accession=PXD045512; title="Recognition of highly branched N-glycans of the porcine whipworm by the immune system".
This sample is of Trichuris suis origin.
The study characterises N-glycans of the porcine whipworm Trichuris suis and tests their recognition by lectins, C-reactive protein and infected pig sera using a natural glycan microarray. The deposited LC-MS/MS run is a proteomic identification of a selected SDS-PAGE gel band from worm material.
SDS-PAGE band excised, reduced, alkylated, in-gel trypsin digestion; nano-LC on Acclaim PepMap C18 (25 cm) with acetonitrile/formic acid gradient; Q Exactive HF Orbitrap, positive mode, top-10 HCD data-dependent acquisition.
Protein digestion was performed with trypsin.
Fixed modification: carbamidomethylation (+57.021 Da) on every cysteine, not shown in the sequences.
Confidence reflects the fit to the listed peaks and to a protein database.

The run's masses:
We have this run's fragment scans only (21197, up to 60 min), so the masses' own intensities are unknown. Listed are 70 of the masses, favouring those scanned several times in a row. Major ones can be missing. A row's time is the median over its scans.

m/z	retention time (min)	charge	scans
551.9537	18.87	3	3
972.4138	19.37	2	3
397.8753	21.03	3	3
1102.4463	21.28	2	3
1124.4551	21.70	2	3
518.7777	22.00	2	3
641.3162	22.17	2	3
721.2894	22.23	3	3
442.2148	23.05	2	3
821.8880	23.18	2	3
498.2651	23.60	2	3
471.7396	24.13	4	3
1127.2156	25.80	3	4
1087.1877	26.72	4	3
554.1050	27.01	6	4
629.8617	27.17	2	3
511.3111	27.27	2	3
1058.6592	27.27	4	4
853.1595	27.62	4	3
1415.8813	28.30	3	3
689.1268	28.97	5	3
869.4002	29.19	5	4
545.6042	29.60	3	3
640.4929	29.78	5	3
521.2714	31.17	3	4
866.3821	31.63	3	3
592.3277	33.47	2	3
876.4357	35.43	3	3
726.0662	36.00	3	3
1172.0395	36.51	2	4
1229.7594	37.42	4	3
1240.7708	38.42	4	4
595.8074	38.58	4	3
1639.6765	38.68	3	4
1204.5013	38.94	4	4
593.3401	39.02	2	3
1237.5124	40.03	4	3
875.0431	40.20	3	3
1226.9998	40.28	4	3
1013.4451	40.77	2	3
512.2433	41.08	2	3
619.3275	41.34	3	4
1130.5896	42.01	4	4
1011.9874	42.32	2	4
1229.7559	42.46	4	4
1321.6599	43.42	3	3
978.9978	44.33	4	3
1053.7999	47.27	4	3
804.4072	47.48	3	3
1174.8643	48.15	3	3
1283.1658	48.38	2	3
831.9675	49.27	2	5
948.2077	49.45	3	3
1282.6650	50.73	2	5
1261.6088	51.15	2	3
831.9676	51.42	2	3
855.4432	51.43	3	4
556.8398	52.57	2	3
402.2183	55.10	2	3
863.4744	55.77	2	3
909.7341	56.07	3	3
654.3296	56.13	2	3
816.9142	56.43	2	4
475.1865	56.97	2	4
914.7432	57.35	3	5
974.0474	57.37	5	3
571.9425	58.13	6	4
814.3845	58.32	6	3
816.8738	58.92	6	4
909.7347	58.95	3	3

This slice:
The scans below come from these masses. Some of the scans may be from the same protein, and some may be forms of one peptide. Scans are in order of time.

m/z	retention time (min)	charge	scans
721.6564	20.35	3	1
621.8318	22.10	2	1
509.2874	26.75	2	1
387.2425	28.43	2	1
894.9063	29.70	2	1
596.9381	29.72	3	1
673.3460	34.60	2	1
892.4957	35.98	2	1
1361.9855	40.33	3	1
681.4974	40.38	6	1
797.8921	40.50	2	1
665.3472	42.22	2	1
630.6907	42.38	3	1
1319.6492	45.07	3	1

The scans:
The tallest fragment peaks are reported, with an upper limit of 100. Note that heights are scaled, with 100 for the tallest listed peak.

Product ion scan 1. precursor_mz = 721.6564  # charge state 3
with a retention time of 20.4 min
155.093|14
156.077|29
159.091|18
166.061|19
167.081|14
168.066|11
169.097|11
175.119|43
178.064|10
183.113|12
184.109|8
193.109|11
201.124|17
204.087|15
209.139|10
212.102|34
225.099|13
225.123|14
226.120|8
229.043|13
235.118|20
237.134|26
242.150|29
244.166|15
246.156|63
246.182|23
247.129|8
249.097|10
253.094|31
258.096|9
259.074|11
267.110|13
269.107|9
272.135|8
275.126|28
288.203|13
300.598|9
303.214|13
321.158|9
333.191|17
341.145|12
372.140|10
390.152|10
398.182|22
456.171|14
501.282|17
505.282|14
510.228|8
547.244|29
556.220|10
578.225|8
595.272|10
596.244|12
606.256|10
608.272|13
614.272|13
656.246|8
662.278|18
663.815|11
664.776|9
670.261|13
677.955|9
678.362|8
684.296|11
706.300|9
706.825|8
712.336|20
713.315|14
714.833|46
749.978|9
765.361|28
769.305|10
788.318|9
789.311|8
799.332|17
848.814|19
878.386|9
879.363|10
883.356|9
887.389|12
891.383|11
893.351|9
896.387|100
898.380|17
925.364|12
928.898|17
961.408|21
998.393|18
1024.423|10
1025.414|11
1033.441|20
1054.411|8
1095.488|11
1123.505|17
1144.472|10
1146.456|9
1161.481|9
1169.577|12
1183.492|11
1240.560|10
Sequences that fit: {"IQM[Oxidation]EDTPAVQHPHDGEDAR via the M+1 peak": "almost certain"}
Labelled peaks:
* 175.119 = y1
* 225.123 = b2-NH3
* 242.150 = b2
* 246.156 = y2
* 547.244 = y5
* 662.278 = y6
* 714.833 = y13^2+
* 765.361 = y14^2+
* 799.332 = y7
* 878.386 = y8-H2O
* 879.363 = y8-NH3
* 887.389 = y16^2+
* 896.387 = y8
* 1033.441 = y9
* 1144.472 = y10-NH3

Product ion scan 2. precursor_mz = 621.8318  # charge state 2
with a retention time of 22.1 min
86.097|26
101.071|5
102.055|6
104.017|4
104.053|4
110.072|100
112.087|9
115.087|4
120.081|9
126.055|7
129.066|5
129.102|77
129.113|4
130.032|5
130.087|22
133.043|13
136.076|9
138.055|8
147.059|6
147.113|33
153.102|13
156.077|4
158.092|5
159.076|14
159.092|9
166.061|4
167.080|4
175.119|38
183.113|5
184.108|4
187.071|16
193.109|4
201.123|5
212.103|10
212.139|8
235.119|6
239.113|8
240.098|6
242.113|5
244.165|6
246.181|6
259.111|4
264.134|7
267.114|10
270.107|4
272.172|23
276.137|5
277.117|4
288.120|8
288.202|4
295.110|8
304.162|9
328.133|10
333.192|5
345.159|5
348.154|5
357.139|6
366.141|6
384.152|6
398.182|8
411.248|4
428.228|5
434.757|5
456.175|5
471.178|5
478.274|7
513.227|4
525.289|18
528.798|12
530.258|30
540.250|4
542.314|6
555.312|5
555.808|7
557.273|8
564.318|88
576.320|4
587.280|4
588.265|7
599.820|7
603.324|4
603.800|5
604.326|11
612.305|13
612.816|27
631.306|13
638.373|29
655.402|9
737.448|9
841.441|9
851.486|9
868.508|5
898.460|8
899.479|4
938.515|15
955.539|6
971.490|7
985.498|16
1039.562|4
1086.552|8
Sequences that fit: {"DATSNVLNRPR": "almost certain"}
Labelled peaks:
* 86.097 = imm(L/I)
* 112.087 = imm(R-NH3)
* 129.113 = imm(R)
* 158.092 = y1-NH3
* 159.076 = a2
* 175.119 = y1
* 187.071 = b2
* 270.107 = b3-H2O
* 272.172 = y2
* 288.120 = b3
* 357.139 = b4-H2O
* 411.248 = y3-NH3
* 434.757 = y7^2+
* 471.178 = b5-H2O
* 478.274 = y8^2+
* 525.289 = y4-NH3
* 528.798 = y9^2+
* 542.314 = y4
* 555.312 = y10-H2O^2+
* 555.808 = y10-NH3^2+
* 564.318 = y10^2+
* 588.265 = b6
* 638.373 = y5-NH3
* 655.402 = y5
* 737.448 = y6-NH3
* 851.486 = y7-NH3
* 868.508 = y7
* 938.515 = y8-NH3
* 955.539 = y8
* 971.490 = b9
* 1039.562 = y9-NH3
Likely also present: QQSGPLTPEER [z=2] - y2 304.162, y4 530.258, y5 631.306, y7 841.441, y8 898.460, y9 985.498

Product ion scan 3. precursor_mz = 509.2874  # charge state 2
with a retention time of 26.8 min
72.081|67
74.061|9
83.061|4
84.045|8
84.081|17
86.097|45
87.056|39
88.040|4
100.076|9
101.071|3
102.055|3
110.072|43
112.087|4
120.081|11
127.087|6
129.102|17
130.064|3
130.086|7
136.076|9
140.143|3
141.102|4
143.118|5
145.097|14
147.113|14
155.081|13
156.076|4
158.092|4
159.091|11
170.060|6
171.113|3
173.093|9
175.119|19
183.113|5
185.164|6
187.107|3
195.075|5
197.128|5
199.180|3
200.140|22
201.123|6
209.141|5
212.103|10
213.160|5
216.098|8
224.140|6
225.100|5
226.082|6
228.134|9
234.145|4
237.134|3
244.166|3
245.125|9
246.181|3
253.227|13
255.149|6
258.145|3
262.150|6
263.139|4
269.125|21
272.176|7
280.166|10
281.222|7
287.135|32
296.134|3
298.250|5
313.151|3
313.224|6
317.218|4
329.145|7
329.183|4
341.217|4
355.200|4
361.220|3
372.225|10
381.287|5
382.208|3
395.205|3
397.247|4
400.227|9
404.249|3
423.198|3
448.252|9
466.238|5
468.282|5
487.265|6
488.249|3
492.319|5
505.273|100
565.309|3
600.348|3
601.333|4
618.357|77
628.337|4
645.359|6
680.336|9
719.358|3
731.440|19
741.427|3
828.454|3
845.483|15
Sequences that fit: {"ATNLLGSVSR": "almost certain"}
Labelled peaks:
* 72.081 = imm(V)
* 74.061 = imm(T)
* 86.097 = imm(L/I)
* 87.056 = imm(N)
* 112.087 = imm(R-NH3)
* 145.097 = a2
* 155.081 = b2-H2O
* 158.092 = y1-NH3
* 173.093 = b2
* 175.119 = y1
* 187.107 = int SV
* 200.140 = int NL-CO
* 216.098 = int TN
* 228.134 = int NL
* 245.125 = y2-NH3
* 262.150 = y2
* 269.125 = b3-H2O
* 287.135 = b3
* 329.183 = int TNL
* 341.217 = int NLL
* 361.220 = y3
* 382.208 = b4-H2O
* 448.252 = y4
* 487.265 = y5-H2O
* 488.249 = y5-NH3
* 505.273 = y5
* 600.348 = y6-H2O
* 601.333 = y6-NH3
* 618.357 = y6
* 731.440 = y7
* 828.454 = y8-NH3
* 845.483 = y8
Likely also present: AVSHAVDVVNDVAVK [z=3] - y1 147.113, b2 171.113, y2 246.181, b3 258.145, y3 317.218, b4 395.205, b5 466.238, b6 565.309, y6 645.359, b7 680.336

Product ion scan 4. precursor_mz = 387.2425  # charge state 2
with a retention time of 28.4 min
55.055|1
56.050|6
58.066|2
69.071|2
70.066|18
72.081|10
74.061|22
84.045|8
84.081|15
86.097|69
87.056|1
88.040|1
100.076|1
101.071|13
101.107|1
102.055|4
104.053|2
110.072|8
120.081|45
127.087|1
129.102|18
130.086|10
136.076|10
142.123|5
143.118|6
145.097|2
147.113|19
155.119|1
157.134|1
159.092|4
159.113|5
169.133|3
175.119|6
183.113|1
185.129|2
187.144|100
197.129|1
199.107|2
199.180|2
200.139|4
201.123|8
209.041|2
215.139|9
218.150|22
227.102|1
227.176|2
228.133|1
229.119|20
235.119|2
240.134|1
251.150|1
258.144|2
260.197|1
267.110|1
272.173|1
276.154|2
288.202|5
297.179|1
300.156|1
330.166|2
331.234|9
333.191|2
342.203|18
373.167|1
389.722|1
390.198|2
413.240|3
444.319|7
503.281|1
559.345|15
Sequences that fit: {"TIDLLAK": "highly likely"}
Labelled peaks:
* 74.061 = a1
* 84.081 = imm(K-NH3)
* 86.097 = imm(L/I)
* 88.040 = imm(D)
* 101.107 = imm(K)
* 129.102 = y1-H2O
* 130.086 = y1-NH3
* 147.113 = y1
* 157.134 = int LA-CO
* 185.129 = int LA
* 187.144 = a2
* 197.129 = b2-H2O
* 199.180 = int LL-CO
* 200.139 = y2-H2O
* 201.123 = y2-NH3
* 215.139 = b2
* 218.150 = y2
* 227.176 = int LL
* 229.119 = int ID
* 330.166 = b3
* 331.234 = y3
* 342.203 = int IDL
* 413.240 = int DLLA
* 444.319 = y4
* 559.345 = y5

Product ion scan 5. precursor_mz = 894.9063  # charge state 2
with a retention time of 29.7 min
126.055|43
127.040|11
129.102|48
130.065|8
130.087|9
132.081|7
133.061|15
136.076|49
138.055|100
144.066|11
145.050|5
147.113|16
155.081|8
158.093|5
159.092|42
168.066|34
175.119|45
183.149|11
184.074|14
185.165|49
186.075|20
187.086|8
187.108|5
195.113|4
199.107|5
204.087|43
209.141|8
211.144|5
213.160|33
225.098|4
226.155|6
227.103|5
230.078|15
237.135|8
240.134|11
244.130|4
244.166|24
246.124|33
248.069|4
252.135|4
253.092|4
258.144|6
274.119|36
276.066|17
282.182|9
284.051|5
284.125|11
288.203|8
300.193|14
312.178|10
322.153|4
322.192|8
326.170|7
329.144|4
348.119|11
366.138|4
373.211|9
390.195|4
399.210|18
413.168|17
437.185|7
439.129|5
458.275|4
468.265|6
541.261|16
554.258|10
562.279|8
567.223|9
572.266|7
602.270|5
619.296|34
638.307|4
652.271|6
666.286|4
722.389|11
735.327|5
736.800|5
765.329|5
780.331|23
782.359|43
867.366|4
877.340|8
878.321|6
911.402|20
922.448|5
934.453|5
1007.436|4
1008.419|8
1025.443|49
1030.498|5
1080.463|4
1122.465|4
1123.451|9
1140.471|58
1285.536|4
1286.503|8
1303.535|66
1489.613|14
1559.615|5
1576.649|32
Sequences that fit: {"LVSWYDNEYGYSHR": "almost certain"}
Labelled peaks:
* 136.076 = imm(Y)
* 158.093 = y1-NH3
* 159.092 = imm(W)
* 175.119 = y1
* 185.165 = a2
* 187.108 = int VS
* 213.160 = b2
* 225.098 = int SH
* 230.078 = int DN
* 246.124 = int SW-CO
* 274.119 = int SW
* 282.182 = b3-H2O
* 300.193 = b3
* 312.178 = y2
* 399.210 = y3
* 437.185 = int SWY
* 468.265 = b4-H2O
* 562.279 = y4
* 602.270 = y5-NH3
* 619.296 = y5
* 652.271 = y10^2+
* 736.800 = y11-NH3^2+
* 765.329 = y6-NH3
* 782.359 = y6
* 911.402 = y7
* 1008.419 = y8-NH3
* 1025.443 = y8
* 1122.465 = y9-H2O
* 1123.451 = y9-NH3
* 1140.471 = y9
* 1285.536 = y10-H2O
* 1286.503 = y10-NH3
* 1303.535 = y10
* 1489.613 = y11
* 1559.615 = y12-NH3
* 1576.649 = y12

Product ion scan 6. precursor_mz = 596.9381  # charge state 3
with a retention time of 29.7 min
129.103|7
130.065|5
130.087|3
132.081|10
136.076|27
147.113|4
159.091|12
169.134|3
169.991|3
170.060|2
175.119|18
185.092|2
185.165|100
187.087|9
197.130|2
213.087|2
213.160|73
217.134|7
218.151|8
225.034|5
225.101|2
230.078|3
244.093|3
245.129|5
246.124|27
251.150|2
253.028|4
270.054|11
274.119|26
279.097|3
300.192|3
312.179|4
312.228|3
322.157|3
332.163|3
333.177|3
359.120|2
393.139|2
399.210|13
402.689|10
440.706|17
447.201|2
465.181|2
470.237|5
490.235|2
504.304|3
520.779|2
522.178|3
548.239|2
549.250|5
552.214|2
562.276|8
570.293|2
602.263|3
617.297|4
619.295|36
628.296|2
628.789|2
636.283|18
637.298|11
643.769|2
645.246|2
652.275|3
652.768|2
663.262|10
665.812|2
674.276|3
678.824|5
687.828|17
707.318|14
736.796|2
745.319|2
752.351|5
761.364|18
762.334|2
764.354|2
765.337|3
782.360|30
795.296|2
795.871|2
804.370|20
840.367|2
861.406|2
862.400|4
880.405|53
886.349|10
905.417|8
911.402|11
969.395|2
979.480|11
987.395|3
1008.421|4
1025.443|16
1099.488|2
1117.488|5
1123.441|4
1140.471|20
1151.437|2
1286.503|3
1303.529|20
Same neutral mass as scan 5, in a different charge state and at about the same time. Shared peaks include that scan's y4, y5, y6, y7, y8, y9, y10 and y10^2+.
Sequences that fit: {"LVSWYDNEYGYSHR": "almost certain"}
Labelled peaks:
* 136.076 = imm(Y)
* 159.091 = imm(W)
* 175.119 = y1
* 185.165 = a2
* 213.160 = b2
* 230.078 = int DN
* 244.093 = int NE
* 246.124 = int SW-CO
* 274.119 = int SW
* 279.097 = int YD
* 300.192 = b3
* 312.179 = y2
* 359.120 = int DNE
* 393.139 = int YDN
* 399.210 = y3
* 447.201 = y7-H2O^2+
* 552.214 = int SWYD
* 562.276 = y4
* 602.263 = y5-NH3
* 619.295 = y5
* 652.275 = y10^2+
* 736.796 = y11-NH3^2+
* 765.337 = y6-NH3
* 782.360 = y6
* 911.402 = y7
* 1008.421 = y8-NH3
* 1025.443 = y8
* 1123.441 = y9-NH3
* 1140.471 = y9
* 1286.503 = y10-NH3
* 1303.529 = y10
Likely also present: VIVPFSSEDAK [z=2] - y1 147.113, y2 218.151, b3 312.228, y3 333.177, y5 549.250, y6 636.283, y8 880.405, y9 979.480

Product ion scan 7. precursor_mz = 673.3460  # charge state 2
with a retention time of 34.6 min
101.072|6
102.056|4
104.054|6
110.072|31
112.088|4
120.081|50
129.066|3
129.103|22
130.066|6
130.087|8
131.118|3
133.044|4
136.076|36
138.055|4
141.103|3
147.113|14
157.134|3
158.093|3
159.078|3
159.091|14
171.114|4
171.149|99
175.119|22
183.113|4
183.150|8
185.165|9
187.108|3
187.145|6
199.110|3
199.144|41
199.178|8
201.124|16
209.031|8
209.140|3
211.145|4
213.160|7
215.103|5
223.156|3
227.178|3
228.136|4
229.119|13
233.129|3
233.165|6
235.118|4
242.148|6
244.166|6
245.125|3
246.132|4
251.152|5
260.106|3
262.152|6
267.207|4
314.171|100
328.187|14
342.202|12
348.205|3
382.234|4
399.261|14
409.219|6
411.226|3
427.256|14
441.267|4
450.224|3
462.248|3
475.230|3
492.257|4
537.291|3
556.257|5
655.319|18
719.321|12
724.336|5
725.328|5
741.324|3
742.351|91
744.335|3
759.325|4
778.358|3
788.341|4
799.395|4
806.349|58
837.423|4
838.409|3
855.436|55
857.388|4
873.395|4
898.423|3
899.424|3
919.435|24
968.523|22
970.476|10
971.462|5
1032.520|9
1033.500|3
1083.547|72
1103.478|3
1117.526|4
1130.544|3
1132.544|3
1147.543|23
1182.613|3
Sequences that fit: {"VVDLISYM[Oxidation]FSR": "almost certain"}
Labelled peaks:
* 104.054 = imm(M)
* 112.088 = imm(R-NH3)
* 120.081 = imm(F)
* 136.076 = imm(Y)
* 158.093 = y1-NH3
* 171.149 = a2
* 175.119 = y1
* 183.113 = int IS-H2O
* 187.108 = int VD-CO
* 199.144 = b2
* 201.124 = int IS
* 215.103 = int VD
* 227.178 = int LI
* 229.119 = int DL
* 245.125 = y2-NH3
* 262.152 = y2
* 314.171 = b3
* 328.187 = int VDL
* 342.202 = int DLI
* 399.261 = a4
* 409.219 = y3
* 427.256 = b4
* 492.257 = y4-CH4SO
* 556.257 = y4
* 655.319 = y5-CH4SO
* 719.321 = y5
* 742.351 = y6-CH4SO
* 788.341 = y6-H2O
* 806.349 = y6
* 855.436 = y7-CH4SO
* 919.435 = y7
* 968.523 = y8-CH4SO
* 1032.520 = y8
* 1083.547 = y9-CH4SO
* 1147.543 = y9
* 1182.613 = y10-CH4SO

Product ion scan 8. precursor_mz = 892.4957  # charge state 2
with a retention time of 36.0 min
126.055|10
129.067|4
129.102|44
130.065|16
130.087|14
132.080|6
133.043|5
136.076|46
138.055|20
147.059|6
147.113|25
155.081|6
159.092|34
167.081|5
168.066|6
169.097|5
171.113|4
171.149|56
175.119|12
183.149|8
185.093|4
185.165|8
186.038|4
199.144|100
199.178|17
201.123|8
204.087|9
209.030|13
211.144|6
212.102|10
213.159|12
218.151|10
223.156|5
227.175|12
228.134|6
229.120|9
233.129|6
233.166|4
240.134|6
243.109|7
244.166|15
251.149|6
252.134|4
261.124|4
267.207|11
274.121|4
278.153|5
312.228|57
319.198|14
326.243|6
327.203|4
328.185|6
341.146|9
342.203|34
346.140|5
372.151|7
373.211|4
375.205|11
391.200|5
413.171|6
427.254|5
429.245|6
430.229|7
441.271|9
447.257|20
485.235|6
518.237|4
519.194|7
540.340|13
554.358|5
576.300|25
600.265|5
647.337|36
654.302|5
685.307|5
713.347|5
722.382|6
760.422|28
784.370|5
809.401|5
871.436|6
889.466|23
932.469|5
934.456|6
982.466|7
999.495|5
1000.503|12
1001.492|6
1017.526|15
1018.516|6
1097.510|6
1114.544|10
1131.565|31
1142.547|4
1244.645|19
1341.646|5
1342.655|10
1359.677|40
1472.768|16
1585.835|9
Sequences that fit: {"VVLLDLNQELAEQTAK": "almost certain"}
Labelled peaks:
* 129.102 = y1-H2O
* 130.087 = y1-NH3
* 147.113 = y1
* 171.149 = a2
* 185.165 = int VL-CO
* 199.144 = b2
* 201.123 = y2-NH3
* 213.159 = int VL
* 218.151 = y2
* 227.175 = int LL
* 228.134 = int LN
* 229.120 = int LD
* 243.109 = int NQ
* 312.228 = b3
* 319.198 = y3
* 326.243 = int VLL
* 342.203 = int LLD
* 372.151 = int NQE
* 429.245 = y4-H2O
* 430.229 = y4-NH3
* 441.271 = int VLLD
* 447.257 = y4
* 485.235 = int LNQE
* 540.340 = b5
* 576.300 = y5
* 647.337 = y6
* 760.422 = y7
* 889.466 = y8
* 1000.503 = y9-NH3
* 1017.526 = y9
* 1114.544 = y10-NH3
* 1131.565 = y10
* 1244.645 = y11
* 1342.655 = y12-NH3
* 1359.677 = y12
* 1472.768 = y13
* 1585.835 = y14

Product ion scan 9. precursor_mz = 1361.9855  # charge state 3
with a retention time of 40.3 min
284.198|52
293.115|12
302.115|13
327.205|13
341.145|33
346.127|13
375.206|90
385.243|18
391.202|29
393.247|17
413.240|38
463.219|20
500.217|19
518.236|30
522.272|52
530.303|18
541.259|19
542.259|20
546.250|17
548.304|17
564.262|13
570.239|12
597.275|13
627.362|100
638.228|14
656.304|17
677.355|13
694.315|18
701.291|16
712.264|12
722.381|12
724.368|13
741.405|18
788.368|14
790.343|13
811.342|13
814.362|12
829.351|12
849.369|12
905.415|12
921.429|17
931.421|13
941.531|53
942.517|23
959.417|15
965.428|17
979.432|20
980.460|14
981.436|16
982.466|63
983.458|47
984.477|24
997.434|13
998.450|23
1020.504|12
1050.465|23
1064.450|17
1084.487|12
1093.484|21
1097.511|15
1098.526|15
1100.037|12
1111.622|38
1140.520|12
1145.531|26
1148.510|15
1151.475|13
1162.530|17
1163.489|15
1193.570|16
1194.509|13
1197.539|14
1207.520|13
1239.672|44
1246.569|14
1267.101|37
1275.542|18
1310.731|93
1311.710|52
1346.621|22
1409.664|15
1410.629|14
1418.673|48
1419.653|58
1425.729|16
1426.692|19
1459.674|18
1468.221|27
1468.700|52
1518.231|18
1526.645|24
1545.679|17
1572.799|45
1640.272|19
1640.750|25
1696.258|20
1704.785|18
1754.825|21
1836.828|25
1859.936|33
Sequences that fit: {"GIIEYTEDEVVSTDFTSNSHSSIFDAGAGISLNPHFVK": "almost certain"}
Labelled peaks:
* 284.198 = b3
* 346.127 = int TED
* 385.243 = a4
* 393.247 = y3
* 413.240 = b4
* 463.219 = int SIFD
* 530.303 = y4
* 627.362 = y5
* 677.355 = b6
* 724.368 = y6-NH3
* 741.405 = y6
* 788.368 = b7-H2O
* 921.429 = b8
* 941.531 = y8
* 1050.465 = b9
* 1111.622 = y10
* 1193.570 = y23^2+
* 1239.672 = y12
* 1310.731 = y13
* 1409.664 = y27-H2O^2+
* 1418.673 = y27^2+
* 1425.729 = y14
* 1459.674 = y28-NH3^2+
* 1468.221 = y28^2+
* 1572.799 = y15
* 1754.825 = y33^2+
* 1859.936 = y18

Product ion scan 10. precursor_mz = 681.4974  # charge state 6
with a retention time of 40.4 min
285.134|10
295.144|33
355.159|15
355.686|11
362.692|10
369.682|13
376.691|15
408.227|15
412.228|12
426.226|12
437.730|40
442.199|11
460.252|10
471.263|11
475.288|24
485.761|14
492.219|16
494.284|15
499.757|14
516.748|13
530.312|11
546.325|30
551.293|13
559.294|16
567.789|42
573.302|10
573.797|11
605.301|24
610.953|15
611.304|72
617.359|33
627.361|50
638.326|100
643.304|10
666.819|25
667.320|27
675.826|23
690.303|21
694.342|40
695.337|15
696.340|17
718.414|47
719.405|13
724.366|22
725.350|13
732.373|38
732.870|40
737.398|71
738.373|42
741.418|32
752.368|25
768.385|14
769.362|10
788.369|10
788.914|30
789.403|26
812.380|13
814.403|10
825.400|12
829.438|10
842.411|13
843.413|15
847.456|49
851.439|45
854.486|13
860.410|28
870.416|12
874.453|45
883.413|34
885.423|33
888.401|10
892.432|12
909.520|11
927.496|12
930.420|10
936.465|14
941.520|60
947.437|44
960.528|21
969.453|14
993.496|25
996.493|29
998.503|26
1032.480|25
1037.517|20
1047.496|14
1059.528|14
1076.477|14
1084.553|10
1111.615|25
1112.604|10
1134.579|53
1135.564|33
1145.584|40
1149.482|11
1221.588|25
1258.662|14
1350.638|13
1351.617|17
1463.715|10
The same neutral mass as scan 9, at another charge and at about the same time. Recurring here: scan 9's y4, y5, y6, y8 and y10.
Sequences that fit: {"GIIEYTEDEVVSTDFTSNSHSSIFDAGAGISLNPHFVK": "about even"}
Labelled peaks:
* 362.692 = y6-NH3^2+
* 471.263 = y8^2+
* 530.312 = y4
* 627.361 = y5
* 724.366 = y6-NH3
* 741.418 = y6
* 788.369 = b7-H2O
* 854.486 = y7
* 883.413 = y25^3+
* 941.520 = y8
* 1111.615 = y10

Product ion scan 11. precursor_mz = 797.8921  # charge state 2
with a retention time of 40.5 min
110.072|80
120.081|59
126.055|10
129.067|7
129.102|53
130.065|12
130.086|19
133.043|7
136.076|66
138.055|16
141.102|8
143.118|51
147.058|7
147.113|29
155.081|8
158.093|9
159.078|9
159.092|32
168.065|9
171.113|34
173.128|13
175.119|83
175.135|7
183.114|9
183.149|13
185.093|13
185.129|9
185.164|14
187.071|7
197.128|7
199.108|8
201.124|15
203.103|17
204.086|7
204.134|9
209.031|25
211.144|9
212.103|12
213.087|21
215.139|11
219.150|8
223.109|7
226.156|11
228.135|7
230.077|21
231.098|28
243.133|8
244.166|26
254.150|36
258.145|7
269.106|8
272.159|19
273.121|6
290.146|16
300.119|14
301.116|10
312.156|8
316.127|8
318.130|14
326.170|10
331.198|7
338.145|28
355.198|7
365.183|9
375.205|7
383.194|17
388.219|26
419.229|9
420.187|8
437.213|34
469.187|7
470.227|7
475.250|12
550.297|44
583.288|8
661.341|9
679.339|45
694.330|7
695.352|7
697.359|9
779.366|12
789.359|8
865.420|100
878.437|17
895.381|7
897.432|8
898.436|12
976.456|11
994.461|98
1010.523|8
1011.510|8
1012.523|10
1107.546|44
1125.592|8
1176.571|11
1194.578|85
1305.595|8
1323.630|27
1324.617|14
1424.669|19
Sequences that fit: {"GLTESLEWEIFDR": "almost certain"}
Labelled peaks:
* 120.081 = imm(F)
* 143.118 = a2
* 158.093 = y1-NH3
* 159.092 = imm(W)
* 171.113 = b2
* 173.128 = int SL-CO
* 175.119 = y1
* 183.114 = int SL-H2O
* 197.128 = int LT-H2O
* 201.124 = int SL
* 203.103 = int TE-CO
* 213.087 = int TE-H2O
* 215.139 = int LT
* 231.098 = int TE
* 243.133 = int LE
* 244.166 = a3
* 254.150 = b3-H2O
* 272.159 = b3
* 273.121 = y2-NH3
* 290.146 = y2
* 300.119 = int TES-H2O
* 316.127 = int EW
* 318.130 = int TES
* 383.194 = b4-H2O
* 420.187 = y3-NH3
* 437.213 = y3
* 470.227 = b5-H2O
* 550.297 = y4
* 679.339 = y5
* 865.420 = y6
* 898.436 = b8-H2O
* 976.456 = y7-H2O
* 994.461 = y7
* 1107.546 = y8
* 1176.571 = y9-H2O
* 1194.578 = y9
* 1323.630 = y10
* 1424.669 = y11

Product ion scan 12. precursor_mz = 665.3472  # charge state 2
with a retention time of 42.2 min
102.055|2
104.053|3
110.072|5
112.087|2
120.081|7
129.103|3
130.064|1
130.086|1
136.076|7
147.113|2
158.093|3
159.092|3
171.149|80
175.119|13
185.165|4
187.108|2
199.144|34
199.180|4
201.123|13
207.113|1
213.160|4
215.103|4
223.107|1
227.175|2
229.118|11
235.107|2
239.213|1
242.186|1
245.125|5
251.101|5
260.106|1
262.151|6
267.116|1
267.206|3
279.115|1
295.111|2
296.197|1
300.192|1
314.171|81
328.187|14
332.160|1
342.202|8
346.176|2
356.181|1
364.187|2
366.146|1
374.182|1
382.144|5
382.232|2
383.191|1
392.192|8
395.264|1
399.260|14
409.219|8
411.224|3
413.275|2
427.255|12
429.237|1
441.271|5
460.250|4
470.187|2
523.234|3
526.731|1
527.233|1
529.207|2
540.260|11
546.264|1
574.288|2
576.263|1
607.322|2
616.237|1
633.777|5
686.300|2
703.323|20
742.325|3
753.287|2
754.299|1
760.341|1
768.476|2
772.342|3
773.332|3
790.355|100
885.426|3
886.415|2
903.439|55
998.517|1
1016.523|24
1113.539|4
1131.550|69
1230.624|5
Relative to scan 7, the neutral mass is about 16.00 Da lighter. Recurring here: that scan's b2, b3, b4, y1, y2 and y3. Moved by the same mass: scan 7's y4 to 540.260, y5 to 703.323, y6 to 790.355, y7 to 903.439, y8 to 1016.523.
Sequences that fit: {"VVDLISYMFSR": "almost certain"}
Labelled peaks:
* 104.053 = imm(M)
* 112.087 = imm(R-NH3)
* 120.081 = imm(F)
* 136.076 = imm(Y)
* 158.093 = y1-NH3
* 171.149 = a2
* 175.119 = y1
* 187.108 = int VD-CO
* 199.144 = b2
* 199.180 = int LI-CO
* 201.123 = int IS
* 207.113 = int FS-CO
* 215.103 = int VD
* 223.107 = int SY-CO
* 227.175 = int LI
* 229.118 = int DL
* 235.107 = int FS
* 245.125 = y2-NH3
* 251.101 = int SY
* 262.151 = y2
* 267.116 = int YM-CO
* 279.115 = int MF
* 295.111 = int YM
* 314.171 = b3
* 328.187 = int VDL
* 342.202 = int DLI
* 346.176 = int ISY-H2O
* 364.187 = int ISY
* 366.146 = int MFS
* 382.144 = int SYM
* 392.192 = y3-NH3
* 399.260 = a4
* 409.219 = y3
* 427.255 = b4
* 429.237 = int DLIS
* 441.271 = int VDLI
* 523.234 = y4-NH3
* 529.207 = int SYMF
* 540.260 = y4
* 686.300 = y5-NH3
* 703.323 = y5
* 772.342 = y6-H2O
* 773.332 = y6-NH3
* 790.355 = y6
* 885.426 = y7-H2O
* 886.415 = y7-NH3
* 903.439 = y7
* 998.517 = y8-H2O
* 1016.523 = y8
* 1113.539 = y9-H2O
* 1131.550 = y9
* 1230.624 = y10

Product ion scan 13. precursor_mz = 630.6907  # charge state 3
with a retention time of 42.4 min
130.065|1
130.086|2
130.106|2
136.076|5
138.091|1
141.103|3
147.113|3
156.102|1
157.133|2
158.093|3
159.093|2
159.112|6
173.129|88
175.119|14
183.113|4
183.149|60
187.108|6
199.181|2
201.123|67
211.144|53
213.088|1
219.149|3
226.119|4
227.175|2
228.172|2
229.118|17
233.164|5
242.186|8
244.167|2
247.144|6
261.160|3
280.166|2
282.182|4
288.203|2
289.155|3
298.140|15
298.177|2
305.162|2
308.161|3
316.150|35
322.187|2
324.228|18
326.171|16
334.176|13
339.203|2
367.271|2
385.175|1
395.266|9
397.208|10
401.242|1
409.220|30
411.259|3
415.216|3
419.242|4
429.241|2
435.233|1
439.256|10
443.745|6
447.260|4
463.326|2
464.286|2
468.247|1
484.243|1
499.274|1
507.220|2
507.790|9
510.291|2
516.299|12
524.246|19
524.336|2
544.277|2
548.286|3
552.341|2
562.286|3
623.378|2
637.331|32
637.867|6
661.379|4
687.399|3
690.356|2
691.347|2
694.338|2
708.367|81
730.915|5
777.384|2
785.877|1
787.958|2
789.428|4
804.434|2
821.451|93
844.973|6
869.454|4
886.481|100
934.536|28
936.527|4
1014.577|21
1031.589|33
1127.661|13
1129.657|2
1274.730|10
Sequences that fit: {"SIDLSVFLKPQLEMLR via the M+1 peak": "almost certain"}
Labelled peaks:
* 158.093 = y1-NH3
* 173.129 = a2
* 175.119 = y1
* 183.113 = b2-H2O
* 201.123 = b2
* 288.203 = y2
* 298.140 = b3-H2O
* 316.150 = b3
* 322.187 = y5-H2O^2+
* 334.176 = int SVF
* 339.203 = int PQL
* 415.216 = int DLSV
* 419.242 = y3
* 435.233 = y7-NH3^2+
* 443.745 = y7^2+
* 447.260 = int LSVF
* 468.247 = int PQLE
* 499.274 = y8-NH3^2+
* 507.790 = y8^2+
* 548.286 = y4
* 637.867 = y10^2+
* 687.399 = y11^2+
* 730.915 = y12^2+
* 789.428 = y6
* 844.973 = y14^2+
* 869.454 = y7-NH3
* 886.481 = y7
* 1014.577 = y8
* 1127.661 = y9
* 1274.730 = y10

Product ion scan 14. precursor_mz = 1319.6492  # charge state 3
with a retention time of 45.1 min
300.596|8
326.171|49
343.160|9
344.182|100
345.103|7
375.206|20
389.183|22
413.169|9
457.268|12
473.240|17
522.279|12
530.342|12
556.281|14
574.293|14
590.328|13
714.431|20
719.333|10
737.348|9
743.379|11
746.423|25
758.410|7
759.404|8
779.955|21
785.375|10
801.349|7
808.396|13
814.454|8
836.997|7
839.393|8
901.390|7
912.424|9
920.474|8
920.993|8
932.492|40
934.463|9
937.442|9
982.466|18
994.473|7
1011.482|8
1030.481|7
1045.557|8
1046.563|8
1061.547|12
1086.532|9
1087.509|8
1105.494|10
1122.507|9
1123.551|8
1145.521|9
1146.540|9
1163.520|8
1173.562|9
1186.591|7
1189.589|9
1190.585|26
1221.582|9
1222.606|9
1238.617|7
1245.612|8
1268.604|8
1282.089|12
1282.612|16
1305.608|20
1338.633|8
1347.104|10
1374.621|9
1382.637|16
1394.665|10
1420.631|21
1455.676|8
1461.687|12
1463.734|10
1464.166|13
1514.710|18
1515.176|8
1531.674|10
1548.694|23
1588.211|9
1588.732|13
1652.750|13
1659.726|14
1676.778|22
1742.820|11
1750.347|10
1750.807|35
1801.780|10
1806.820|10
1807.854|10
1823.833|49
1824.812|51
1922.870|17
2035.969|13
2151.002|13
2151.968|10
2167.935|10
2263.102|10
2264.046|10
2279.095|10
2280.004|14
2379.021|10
Sequences that fit: no reliable match

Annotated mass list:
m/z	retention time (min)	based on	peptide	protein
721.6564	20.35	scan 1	IQM[Oxidation]EDTPAVQHPHDGEDAR via the M+1 peak	Uncharacterized protein (A0A085NQV5)
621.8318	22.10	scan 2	DATSNVLNRPR	Uncharacterized protein (A0A085NQV5)
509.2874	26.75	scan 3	ATNLLGSVSR	Uncharacterized protein (A0A085NQV5)
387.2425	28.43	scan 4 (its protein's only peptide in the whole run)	TIDLLAK	Uncharacterized protein (A0A085MPG4) (rests on one peptide)
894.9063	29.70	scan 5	LVSWYDNEYGYSHR	Glyceraldehyde-3-phosphate dehydrogenase (A0A085MD54)
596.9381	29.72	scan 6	LVSWYDNEYGYSHR	Glyceraldehyde-3-phosphate dehydrogenase (A0A085MD54)
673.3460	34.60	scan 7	VVDLISYM[Oxidation]FSR	Glyceraldehyde-3-phosphate dehydrogenase (A0A085MD54)
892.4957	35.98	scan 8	VVLLDLNQELAEQTAK	Uncharacterized protein (A0A085N982)
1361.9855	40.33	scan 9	GIIEYTEDEVVSTDFTSNSHSSIFDAGAGISLNPHFVK	Glyceraldehyde-3-phosphate dehydrogenase (A0A085MD54)
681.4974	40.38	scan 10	GIIEYTEDEVVSTDFTSNSHSSIFDAGAGISLNPHFVK (uncertain)	Glyceraldehyde-3-phosphate dehydrogenase (A0A085MD54), if the peptide is right
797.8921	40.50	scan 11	GLTESLEWEIFDR	Uncharacterized protein (A0A085N982)
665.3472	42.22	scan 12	VVDLISYMFSR	Glyceraldehyde-3-phosphate dehydrogenase (A0A085MD54)
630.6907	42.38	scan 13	SIDLSVFLKPQLEMLR via the M+1 peak	Uncharacterized protein (A0A085NQV5)
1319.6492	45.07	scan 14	unknown	-

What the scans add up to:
- Scans 1, 2, 3 and 13: 4 peptides of Uncharacterized protein (M514_05589, A0A085NQV5). These scans cover residues 1399-1409, 1476-1494 and 1643-1668 of its 2432 residues.
- Scans 5, 6, 7, 9 and 12: 3 peptides of Glyceraldehyde-3-phosphate dehydrogenase (M513_04068, A0A085MD54). These scans cover residues 280-342 of its 344 residues. Scan 10 may belong here too.
- Scans 8 and 11: 2 peptides of Uncharacterized protein (M514_03205, A0A085N982). These scans cover residues 251-266 and 384-396 of its 486 residues.